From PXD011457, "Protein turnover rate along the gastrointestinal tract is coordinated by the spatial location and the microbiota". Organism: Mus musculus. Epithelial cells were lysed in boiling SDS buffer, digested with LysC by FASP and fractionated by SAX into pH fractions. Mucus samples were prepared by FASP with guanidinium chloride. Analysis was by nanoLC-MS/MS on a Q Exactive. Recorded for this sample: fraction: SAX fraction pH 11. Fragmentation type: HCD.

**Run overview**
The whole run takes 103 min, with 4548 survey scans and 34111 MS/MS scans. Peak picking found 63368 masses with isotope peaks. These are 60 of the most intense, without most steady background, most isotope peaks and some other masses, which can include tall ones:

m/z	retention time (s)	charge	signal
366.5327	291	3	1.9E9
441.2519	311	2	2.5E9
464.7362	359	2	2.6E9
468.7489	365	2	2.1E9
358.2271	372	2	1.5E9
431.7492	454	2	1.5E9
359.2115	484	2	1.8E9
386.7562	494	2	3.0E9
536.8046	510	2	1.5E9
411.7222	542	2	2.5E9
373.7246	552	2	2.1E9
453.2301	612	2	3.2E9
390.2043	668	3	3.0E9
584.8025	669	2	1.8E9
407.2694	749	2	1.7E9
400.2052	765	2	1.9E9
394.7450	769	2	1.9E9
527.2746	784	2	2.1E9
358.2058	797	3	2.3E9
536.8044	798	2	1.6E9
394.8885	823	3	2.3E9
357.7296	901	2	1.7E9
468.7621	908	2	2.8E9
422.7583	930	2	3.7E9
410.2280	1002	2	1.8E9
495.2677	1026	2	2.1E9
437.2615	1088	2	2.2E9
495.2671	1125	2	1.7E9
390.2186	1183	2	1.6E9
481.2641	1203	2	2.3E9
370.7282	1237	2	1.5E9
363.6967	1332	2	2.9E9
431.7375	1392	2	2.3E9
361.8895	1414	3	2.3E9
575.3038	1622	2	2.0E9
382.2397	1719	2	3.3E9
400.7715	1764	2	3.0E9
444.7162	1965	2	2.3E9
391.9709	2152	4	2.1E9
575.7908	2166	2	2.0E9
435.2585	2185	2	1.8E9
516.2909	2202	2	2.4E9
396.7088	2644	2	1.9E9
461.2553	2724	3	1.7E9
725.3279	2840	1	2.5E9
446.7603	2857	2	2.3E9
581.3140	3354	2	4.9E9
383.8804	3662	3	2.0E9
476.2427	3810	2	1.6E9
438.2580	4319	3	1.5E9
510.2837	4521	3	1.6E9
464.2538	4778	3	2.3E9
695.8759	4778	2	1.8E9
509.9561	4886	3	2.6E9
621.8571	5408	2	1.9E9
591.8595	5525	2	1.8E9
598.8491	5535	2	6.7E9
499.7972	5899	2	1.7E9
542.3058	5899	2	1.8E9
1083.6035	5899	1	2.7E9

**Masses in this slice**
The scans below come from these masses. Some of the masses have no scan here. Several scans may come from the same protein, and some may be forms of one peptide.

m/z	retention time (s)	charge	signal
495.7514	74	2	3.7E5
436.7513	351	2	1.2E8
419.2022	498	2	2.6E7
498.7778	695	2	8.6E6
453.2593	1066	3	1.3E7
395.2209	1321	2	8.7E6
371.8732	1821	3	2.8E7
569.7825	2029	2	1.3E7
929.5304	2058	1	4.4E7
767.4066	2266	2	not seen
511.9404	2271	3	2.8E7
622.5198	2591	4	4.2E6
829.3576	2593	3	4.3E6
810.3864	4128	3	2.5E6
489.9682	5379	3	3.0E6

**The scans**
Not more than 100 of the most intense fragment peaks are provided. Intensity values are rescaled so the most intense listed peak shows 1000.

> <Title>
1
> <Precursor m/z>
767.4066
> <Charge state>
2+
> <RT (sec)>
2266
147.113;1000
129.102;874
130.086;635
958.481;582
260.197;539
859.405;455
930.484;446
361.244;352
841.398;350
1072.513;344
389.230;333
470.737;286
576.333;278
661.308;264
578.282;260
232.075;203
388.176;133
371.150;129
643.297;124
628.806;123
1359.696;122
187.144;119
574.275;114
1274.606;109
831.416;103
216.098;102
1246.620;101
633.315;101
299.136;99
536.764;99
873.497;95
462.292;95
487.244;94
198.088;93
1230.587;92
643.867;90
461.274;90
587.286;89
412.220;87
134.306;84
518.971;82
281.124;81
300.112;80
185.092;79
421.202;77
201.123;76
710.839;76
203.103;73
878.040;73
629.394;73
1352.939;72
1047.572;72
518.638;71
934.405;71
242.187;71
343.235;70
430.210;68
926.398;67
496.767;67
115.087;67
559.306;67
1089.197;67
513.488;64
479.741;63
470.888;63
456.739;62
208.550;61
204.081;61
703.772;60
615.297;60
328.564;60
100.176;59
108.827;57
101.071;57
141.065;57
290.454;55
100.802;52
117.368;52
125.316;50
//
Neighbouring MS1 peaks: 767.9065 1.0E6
Call: AC[Carbamidomethyl]RVSSPTVNTTLK
P(correct): 0.99
Interpreted peaks: y1-18 at 129.102; y1-17 at 130.086; y1 at 147.113; SP internal at 185.092; NT-18 internal at 198.088; TV internal at 201.123; TT internal at 203.103; a2 at 204.081; NT internal at 216.098; b2 at 232.075; y2-18 at 242.187; y2 at 260.197; y3-18 at 343.235; y3 at 361.244; b3-17 at 371.150; b3 at 388.176; PTVN internal at 412.220; b8-18^2+ at 421.202; b8^2+ at 430.210; y4 at 462.292; b9-18^2+ at 470.737; b9^2+ at 479.741; b4 at 487.244; b10^2+ at 536.764; y5-17 at 559.306; b5 at 574.275; y5 at 576.333; b11-18^2+ at 578.282; b11^2+ at 587.286; b12-18^2+ at 628.806; a6 at 633.315; b6-18 at 643.297; b6 at 661.308; a8 at 831.416; b8-18 at 841.398; b8 at 859.405; y8 at 873.497; a9 at 930.484; b9 at 958.481; y10 at 1047.572; b10 at 1072.513; a12 at 1246.620; b12 at 1274.606

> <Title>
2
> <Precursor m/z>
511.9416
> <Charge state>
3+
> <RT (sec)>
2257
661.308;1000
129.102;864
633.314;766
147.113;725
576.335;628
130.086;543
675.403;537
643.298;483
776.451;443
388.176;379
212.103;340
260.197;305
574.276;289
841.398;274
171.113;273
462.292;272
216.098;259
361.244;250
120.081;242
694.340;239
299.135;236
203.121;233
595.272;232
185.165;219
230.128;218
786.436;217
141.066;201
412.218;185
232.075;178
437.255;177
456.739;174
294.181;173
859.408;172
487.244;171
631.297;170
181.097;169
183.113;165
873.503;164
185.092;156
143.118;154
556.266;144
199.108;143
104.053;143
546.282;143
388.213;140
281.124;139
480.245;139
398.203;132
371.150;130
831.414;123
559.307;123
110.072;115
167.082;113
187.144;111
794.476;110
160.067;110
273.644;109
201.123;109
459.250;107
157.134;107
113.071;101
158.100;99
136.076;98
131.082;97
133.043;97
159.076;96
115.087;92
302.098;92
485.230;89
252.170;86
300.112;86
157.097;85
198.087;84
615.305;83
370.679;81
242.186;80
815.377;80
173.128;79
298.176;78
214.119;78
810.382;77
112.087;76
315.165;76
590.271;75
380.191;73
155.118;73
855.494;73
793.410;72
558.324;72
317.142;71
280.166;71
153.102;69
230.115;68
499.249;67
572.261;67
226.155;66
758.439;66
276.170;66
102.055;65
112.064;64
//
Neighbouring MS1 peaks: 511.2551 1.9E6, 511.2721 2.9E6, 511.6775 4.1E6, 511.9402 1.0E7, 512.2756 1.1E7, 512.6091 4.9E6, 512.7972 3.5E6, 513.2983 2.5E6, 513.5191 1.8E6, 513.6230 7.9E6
Same neutral mass as scan 1, in a different charge state and at about the same time. Recurring here: that scan's b6, b8, y1, y2, y3, y4, y5 and y8.
Call: AC[Carbamidomethyl]RVSSPTVNTTLK
P(correct): 0.99
Interpreted peaks: immonium R-17 at 112.087; y1-18 at 129.102; y1-17 at 130.086; immonium C(cam) at 133.043; y1 at 147.113; SP-28 internal at 157.097; SP-18 internal at 167.082; PT-28 internal at 171.113; TV-28 internal at 173.128; PT-18 internal at 181.097; TV-18 internal at 183.113; SP internal at 185.092; NT-18 internal at 198.087; PT internal at 199.108; TV internal at 201.123; VN internal at 214.119; NT internal at 216.098; b2 at 232.075; y2-18 at 242.186; y2 at 260.197; PTV-18 internal at 280.166; PTV internal at 298.176; TVN internal at 315.165; y3 at 361.244; b7-18^2+ at 370.679; b3-17 at 371.150; b3 at 388.176; PTVN internal at 412.218; y8^2+ at 437.255; a4 at 459.250; y4 at 462.292; b4 at 487.244; a5 at 546.282; b5-18 at 556.266; y5-18 at 558.324; y5-17 at 559.307; b5 at 574.276; y5 at 576.335; a6 at 633.314; b6-18 at 643.298; b6 at 661.308; y6 at 675.403; y7-18 at 758.439; y7 at 776.451; a8 at 831.414; b8-18 at 841.398; y8-18 at 855.494; b8 at 859.408; y8 at 873.503

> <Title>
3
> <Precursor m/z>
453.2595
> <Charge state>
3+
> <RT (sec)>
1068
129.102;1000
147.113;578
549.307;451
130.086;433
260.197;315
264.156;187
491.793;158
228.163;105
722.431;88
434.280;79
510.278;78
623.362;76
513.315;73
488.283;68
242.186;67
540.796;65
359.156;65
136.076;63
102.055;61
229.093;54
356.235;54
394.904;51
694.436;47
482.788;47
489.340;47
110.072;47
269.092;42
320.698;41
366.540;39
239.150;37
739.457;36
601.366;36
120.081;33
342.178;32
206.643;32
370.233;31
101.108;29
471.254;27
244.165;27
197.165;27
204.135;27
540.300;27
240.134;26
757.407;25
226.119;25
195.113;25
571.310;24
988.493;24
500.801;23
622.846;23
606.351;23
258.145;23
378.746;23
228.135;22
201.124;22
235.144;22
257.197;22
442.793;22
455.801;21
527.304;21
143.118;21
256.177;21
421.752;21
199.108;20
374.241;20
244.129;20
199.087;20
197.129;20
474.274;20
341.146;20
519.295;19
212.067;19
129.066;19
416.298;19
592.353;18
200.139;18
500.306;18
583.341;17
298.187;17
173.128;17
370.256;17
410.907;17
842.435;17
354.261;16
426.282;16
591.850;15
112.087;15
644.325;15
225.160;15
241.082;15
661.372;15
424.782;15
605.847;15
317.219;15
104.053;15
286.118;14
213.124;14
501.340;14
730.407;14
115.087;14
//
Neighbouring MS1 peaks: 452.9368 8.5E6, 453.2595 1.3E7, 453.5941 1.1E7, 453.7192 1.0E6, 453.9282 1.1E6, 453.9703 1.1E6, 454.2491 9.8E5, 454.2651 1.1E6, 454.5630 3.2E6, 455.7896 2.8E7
Call: LKKEEEINNLK
P(correct): 0.99
Interpreted peaks: immonium K at 101.108; immonium E at 102.055; y1-18 at 129.102; y1-17 at 130.086; y1 at 147.113; b2-17 at 225.160; b2 at 242.186; y2 at 260.197; INN internal at 342.178; y3 at 374.241; y4-17 at 471.254; y4 at 488.283; y5 at 601.366; y10^2+ at 622.846; y6 at 730.407; b6 at 757.407; y8 at 988.493

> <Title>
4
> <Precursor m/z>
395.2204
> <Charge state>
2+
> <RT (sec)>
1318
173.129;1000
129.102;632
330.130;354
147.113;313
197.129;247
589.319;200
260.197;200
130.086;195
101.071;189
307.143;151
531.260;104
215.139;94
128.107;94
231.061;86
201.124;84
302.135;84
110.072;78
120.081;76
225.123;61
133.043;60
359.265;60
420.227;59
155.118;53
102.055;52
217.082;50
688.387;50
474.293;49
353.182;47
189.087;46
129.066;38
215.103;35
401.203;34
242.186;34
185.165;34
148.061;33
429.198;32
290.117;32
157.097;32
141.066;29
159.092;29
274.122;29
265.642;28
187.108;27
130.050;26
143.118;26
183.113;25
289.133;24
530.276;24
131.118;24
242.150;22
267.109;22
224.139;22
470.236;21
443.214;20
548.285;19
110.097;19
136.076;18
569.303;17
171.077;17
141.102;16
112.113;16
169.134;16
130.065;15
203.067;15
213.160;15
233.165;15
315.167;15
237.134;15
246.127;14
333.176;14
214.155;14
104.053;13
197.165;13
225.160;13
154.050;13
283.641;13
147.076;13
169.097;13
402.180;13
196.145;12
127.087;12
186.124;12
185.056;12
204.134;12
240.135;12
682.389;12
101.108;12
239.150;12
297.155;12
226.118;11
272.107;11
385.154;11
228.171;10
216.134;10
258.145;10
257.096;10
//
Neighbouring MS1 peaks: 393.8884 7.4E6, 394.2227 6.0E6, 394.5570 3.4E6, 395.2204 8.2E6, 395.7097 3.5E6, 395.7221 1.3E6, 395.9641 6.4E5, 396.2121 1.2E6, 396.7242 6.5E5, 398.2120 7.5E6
Call: TVDDVIK
P(correct): 0.99
Interpreted peaks: immonium K at 101.108; y1-18 at 129.102; y1-17 at 130.086; y1 at 147.113; a2 at 173.129; b2-18 at 183.113; b2 at 201.124; y2-18 at 242.186; y2 at 260.197; VDD internal at 330.130; y3 at 359.265; VDDV internal at 429.198; DDVI internal at 443.214; y4 at 474.293; y5 at 589.319; y6 at 688.387

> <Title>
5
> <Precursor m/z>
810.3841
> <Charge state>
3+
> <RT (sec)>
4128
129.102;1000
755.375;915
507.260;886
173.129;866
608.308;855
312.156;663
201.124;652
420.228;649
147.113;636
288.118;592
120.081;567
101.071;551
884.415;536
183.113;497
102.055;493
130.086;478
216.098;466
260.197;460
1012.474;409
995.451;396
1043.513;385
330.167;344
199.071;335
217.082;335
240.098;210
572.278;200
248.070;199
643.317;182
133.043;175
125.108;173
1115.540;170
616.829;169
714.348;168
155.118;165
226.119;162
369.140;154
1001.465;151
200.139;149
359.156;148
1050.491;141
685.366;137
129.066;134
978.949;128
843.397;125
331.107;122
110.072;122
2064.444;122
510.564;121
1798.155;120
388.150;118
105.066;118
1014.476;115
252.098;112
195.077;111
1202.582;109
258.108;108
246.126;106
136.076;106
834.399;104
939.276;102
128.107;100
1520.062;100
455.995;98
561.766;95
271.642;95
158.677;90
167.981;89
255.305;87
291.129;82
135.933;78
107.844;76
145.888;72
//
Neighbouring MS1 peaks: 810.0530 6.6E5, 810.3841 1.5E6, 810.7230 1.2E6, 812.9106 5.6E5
Call: LSEAAGRVGSDASSQQEFTSC[Carbamidomethyl]LK as its M+1 isotope
P(correct): 0.98
Interpreted peaks: immonium Q at 101.071; immonium E at 102.055; immonium F at 120.081; AG internal at 129.066; y1-18 at 129.102; y1-17 at 130.086; immonium C(cam) at 133.043; y1 at 147.113; a2 at 173.129; b2-18 at 183.113; SE-18 internal at 199.071; b2 at 201.124; SQ internal at 216.098; SE internal at 217.082; QE-18 internal at 240.098; SC[Carbamidomethyl] internal at 248.070; QE internal at 258.108; y2 at 260.197; SEA internal at 288.118; b3-18 at 312.156; b3 at 330.167; SEAA internal at 359.156; y3 at 420.228; y4 at 507.260; y9-18^2+ at 561.766; y5 at 608.308; b7 at 685.366; y6 at 755.375; y7 at 884.415; y8-17 at 995.451; y8 at 1012.474; y19^2+ at 1014.476; b11 at 1043.513

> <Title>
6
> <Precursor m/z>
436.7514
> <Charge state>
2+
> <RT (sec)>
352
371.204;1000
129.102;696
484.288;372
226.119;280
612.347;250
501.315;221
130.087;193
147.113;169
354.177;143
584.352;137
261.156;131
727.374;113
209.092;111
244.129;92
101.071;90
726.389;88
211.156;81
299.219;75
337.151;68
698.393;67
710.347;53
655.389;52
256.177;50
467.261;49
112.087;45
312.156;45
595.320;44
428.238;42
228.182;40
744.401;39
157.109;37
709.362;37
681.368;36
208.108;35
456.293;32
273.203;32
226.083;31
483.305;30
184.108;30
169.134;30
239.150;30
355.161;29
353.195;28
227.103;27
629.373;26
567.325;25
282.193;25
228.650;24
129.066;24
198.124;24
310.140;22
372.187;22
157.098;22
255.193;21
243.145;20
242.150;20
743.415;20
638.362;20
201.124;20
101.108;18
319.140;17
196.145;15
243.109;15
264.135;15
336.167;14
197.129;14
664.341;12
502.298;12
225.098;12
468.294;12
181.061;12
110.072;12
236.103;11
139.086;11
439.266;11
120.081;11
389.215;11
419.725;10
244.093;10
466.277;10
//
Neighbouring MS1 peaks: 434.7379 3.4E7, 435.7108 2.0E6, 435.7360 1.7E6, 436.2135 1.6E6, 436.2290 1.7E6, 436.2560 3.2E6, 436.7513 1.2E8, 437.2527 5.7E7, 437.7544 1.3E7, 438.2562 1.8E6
Call: RVDIQNK
P(correct): 0.99
Interpreted peaks: immonium Q at 101.071; immonium K at 101.108; immonium R-17 at 112.087; y1-18 at 129.102; y1-17 at 130.087; y1 at 147.113; a2 at 228.182; b2-17 at 239.150; IQ internal at 242.150; QN internal at 243.109; y2-18 at 243.145; y2-17 at 244.129; b2 at 256.177; y2 at 261.156; b3-18 at 353.195; b3-17 at 354.177; b3 at 371.204; y3-17 at 372.187; y3 at 389.215; precursor-17^2+ at 428.238; a4 at 456.293; b4-18 at 466.277; b4-17 at 467.261; b4 at 484.288; y4 at 502.298; a5 at 584.352; b5-17 at 595.320; b5 at 612.347; a6 at 698.393; b6-17 at 709.362; b6 at 726.389

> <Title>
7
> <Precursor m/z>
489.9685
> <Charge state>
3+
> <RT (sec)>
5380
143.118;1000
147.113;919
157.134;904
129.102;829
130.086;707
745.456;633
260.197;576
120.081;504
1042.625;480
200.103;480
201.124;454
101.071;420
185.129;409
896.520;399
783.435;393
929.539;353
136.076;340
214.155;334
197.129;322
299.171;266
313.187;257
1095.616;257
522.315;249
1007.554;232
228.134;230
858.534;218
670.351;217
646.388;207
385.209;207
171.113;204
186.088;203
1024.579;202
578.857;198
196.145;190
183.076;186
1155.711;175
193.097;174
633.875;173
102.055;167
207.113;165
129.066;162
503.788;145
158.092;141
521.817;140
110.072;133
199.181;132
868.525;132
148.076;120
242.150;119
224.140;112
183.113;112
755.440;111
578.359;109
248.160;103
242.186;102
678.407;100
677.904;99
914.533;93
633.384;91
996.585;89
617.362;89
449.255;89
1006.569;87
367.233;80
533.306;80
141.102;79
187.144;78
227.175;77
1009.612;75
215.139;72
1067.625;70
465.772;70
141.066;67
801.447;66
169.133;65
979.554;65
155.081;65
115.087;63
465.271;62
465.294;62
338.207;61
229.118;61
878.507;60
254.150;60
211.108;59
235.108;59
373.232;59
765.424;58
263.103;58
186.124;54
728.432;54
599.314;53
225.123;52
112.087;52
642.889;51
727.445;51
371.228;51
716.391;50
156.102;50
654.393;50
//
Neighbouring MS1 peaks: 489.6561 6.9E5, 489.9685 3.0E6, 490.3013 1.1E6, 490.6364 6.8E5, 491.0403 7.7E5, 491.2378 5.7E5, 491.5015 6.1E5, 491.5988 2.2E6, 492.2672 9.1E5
Call: LAQILAARELEIK
P(correct): 0.99
Interpreted peaks: immonium Q at 101.071; immonium E at 102.055; immonium R-17 at 112.087; y1-18 at 129.102; y1-17 at 130.086; y1 at 147.113; a2 at 157.134; b2 at 185.129; y2-18 at 242.186; y2 at 260.197; b3 at 313.187; y3-18 at 371.228; y8^2+ at 465.271; y8^2+ 13C at 465.772; y9^2+ at 521.817; y10^2+ at 578.359; y11-18^2+ at 633.384; y11-17^2+ at 633.875; y12^2+ at 677.904; y12^2+ 13C at 678.407; y8 at 929.539; y9 at 1042.625; y10 at 1155.711

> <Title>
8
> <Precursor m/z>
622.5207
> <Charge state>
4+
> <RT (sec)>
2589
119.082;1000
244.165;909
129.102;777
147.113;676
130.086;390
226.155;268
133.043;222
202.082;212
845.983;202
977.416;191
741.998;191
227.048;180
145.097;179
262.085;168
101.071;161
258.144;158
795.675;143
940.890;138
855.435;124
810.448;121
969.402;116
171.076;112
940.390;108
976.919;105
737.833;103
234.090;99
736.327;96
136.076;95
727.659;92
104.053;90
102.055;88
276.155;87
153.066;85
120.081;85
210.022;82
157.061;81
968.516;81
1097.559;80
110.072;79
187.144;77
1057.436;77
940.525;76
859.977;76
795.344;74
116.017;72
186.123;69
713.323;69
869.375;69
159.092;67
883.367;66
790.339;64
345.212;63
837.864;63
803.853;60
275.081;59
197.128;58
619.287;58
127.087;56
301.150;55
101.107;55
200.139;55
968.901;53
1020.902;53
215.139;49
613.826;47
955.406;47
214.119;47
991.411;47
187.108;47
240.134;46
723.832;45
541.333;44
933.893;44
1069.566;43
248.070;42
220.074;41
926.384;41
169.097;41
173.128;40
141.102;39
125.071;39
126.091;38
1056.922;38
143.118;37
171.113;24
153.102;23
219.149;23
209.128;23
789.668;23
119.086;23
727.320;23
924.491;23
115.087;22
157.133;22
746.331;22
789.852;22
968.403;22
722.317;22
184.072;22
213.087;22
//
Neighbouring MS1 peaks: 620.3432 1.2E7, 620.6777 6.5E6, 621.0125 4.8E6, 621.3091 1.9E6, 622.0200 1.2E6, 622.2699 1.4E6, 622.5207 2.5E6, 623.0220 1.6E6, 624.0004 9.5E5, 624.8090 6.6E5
Call: TC[Carbamidomethyl]SNVNWARRSEC[Carbamidomethyl]NMC[Carbamidomethyl]NTPK as its M+2 isotope
P(correct): 0.85
Interpreted peaks: immonium K at 101.107; immonium E at 102.055; immonium M at 104.053; y1-18 at 129.102; y1-17 at 130.086; immonium C(cam) at 133.043; y1 at 147.113; immonium W at 159.092; y2-18 at 226.155; a2 at 234.090; y2 at 244.165; b2 at 262.085; SNV internal at 301.150; y3 at 345.212; y5 at 619.287; y18^3+ at 741.998; y19^3+ at 795.344; y19^3+ 13C at 795.675; y13-17^2+ at 803.853; b15^2+ at 933.893

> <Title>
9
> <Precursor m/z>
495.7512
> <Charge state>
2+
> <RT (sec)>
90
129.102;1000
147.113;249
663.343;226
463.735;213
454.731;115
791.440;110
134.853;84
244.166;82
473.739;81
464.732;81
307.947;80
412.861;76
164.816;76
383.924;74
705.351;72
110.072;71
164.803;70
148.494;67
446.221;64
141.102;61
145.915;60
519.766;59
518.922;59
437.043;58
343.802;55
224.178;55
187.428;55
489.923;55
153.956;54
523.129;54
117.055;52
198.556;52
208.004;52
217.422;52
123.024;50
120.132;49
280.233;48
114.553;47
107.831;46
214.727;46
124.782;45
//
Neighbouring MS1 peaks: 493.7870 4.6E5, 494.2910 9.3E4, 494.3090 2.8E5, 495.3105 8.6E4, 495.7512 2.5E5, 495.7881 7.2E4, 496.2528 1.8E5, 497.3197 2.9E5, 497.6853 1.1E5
Call: no peptide assigned

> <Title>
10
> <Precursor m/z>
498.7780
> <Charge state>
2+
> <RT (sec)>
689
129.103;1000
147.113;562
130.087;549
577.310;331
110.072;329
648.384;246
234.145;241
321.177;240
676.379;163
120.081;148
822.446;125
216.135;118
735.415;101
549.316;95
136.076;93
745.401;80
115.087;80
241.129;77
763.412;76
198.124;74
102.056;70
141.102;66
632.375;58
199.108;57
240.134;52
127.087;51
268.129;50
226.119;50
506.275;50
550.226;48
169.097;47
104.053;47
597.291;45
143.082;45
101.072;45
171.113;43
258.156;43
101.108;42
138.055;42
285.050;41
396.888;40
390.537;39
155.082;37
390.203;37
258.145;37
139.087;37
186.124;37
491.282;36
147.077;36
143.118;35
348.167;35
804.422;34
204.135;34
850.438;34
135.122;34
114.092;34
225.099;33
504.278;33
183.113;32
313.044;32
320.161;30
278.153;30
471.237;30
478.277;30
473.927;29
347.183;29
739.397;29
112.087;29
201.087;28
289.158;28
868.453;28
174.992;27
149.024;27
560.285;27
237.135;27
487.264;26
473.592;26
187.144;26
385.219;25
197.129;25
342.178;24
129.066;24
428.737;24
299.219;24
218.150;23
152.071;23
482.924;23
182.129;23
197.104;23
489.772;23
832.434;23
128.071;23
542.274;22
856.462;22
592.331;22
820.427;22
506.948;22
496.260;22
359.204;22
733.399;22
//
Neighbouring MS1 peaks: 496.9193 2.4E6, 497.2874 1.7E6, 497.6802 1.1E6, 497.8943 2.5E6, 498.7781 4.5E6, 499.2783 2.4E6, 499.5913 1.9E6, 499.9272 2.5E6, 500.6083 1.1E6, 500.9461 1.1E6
Call: TRTFAVSSK
P(correct): 0.99
Interpreted peaks: immonium K at 101.108; immonium R-17 at 112.087; immonium F at 120.081; y1-18 at 129.103; y1-17 at 130.087; y1 at 147.113; y2-18 at 216.135; y2 at 234.145; AVS-18 internal at 240.134; b2-17 at 241.129; AVS internal at 258.145; b2 at 258.156; b5^2+ at 289.158; TFA internal at 320.161; y3 at 321.177; b3-17 at 342.178; b3 at 359.204; a4 at 478.277; precursor-18^2+ at 489.772; y5 at 491.282; b4 at 506.275; a5 at 549.316; b5-17 at 560.285; b5 at 577.310; a6 at 648.384; b6 at 676.379; a7 at 735.415; y7 at 739.397; b7-18 at 745.401; b7 at 763.412; a8 at 822.446; b8-18 at 832.434; b8 at 850.438

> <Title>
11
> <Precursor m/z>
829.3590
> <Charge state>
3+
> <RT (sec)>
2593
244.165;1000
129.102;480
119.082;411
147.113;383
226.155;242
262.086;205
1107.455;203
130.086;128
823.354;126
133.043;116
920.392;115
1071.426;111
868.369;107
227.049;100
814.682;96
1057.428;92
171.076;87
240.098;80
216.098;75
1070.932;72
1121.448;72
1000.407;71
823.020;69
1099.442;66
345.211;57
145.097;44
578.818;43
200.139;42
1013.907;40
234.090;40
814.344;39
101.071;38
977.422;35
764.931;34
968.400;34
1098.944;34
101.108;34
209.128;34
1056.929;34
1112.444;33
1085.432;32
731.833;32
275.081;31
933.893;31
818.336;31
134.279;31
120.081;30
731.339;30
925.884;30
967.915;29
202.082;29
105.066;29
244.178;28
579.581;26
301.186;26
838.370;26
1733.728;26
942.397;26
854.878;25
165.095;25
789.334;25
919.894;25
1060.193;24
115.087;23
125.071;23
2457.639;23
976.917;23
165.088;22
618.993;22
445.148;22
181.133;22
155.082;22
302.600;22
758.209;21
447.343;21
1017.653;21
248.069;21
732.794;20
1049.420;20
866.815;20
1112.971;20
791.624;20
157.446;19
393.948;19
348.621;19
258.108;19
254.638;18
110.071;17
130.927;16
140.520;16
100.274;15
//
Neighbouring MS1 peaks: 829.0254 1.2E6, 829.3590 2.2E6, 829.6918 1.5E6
Call: TC[Carbamidomethyl]SNVNWARRSEC[Carbamidomethyl]NMC[Carbamidomethyl]NTPK as its M+1 isotope
P(correct): 0.90
Interpreted peaks: immonium K at 101.108; y1-18 at 129.102; y1-17 at 130.086; immonium C(cam) at 133.043; y1 at 147.113; y2-18 at 226.155; a2 at 234.090; y2 at 244.165; b2 at 262.086; y3 at 345.211; b4-18 at 445.148; b12^2+ at 731.339; precursor-18^3+ at 823.020; precursor-17^3+ at 823.354; b14^2+ at 868.369; b15^2+ at 933.893; b16^2+ at 1013.907; b17^2+ at 1070.932; b17^2+ 13C at 1071.426; b18-18^2+ at 1112.444; b18^2+ at 1121.448

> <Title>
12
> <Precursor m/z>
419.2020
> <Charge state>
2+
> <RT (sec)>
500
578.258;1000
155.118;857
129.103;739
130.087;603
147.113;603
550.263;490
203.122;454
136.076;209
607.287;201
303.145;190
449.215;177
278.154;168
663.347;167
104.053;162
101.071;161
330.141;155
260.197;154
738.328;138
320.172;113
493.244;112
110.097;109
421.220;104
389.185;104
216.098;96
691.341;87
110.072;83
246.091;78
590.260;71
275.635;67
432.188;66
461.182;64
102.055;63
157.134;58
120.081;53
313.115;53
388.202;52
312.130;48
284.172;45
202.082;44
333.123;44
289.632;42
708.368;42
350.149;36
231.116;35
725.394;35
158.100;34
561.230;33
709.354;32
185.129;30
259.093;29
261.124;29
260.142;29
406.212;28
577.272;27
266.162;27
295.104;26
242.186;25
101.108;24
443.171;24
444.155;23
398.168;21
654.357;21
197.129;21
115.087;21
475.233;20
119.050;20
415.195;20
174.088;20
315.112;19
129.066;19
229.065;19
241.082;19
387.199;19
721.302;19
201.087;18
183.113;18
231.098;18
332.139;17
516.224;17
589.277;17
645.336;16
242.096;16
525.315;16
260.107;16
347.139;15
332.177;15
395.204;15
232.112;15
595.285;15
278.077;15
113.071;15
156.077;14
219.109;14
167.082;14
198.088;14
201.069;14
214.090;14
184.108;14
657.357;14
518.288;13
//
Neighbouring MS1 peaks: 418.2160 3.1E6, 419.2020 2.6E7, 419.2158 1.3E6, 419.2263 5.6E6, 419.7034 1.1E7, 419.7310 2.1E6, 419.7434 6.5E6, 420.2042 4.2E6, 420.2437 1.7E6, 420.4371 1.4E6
Call: VMNSQMK
P(correct): 0.99
Interpreted peaks: immonium Q at 101.071; immonium K at 101.108; immonium M at 104.053; y1-18 at 129.103; y1-17 at 130.087; y1 at 147.113; a2 at 203.122; b2 at 231.116; y2-18 at 260.142; y2-17 at 261.124; y2 at 278.154; NSQ-18 internal at 312.130; MNS-18 internal at 315.112; NSQ internal at 330.141; MNS internal at 333.123; SQM internal at 347.139; y3-18 at 388.202; y3-17 at 389.185; y3 at 406.212; b4 at 432.188; MNSQ internal at 461.182; y4-18 at 475.233; y4 at 493.244; y5-18 at 589.277; y5-17 at 590.260; y5 at 607.287; y6-17 at 721.302; y6 at 738.328

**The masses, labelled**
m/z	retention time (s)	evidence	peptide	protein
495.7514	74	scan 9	unknown	-
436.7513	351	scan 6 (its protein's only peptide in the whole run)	RVDIQNK	Pura (rests on one peptide)
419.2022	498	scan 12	VMNSQMK	Chmp2b
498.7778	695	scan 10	TRTFAVSSK	Chmp2b
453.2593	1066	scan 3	LKKEEEINNLK	Rock1
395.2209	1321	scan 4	TVDDVIK	Chmp2b
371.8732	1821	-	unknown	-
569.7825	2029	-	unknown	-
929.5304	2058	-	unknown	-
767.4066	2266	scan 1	AC[Carbamidomethyl]RVSSPTVNTTLK	Klc4
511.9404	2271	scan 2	AC[Carbamidomethyl]RVSSPTVNTTLK	Klc4
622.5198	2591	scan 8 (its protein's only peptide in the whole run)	TC[Carbamidomethyl]SNVNWARRSEC[Carbamidomethyl]NMC[Carbamidomethyl]NTPK as its M+2 isotope	Zranb2 (rests on one peptide)
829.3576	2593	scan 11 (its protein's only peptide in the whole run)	TC[Carbamidomethyl]SNVNWARRSEC[Carbamidomethyl]NMC[Carbamidomethyl]NTPK as its M+1 isotope	Zranb2 (rests on one peptide)
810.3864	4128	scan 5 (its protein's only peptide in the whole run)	LSEAAGRVGSDASSQQEFTSC[Carbamidomethyl]LK as its M+1 isotope	Pex19 (rests on one peptide)
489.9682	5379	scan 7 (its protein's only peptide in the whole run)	LAQILAARELEIK	Otud6b (rests on one peptide)

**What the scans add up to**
- Scans 4, 10 and 12: 3 peptides of Charged multivesicular body protein 2b (Chmp2b, Q8BJF9). These scans cover residues 9-15, 73-81 and 91-97 of its 213 residues.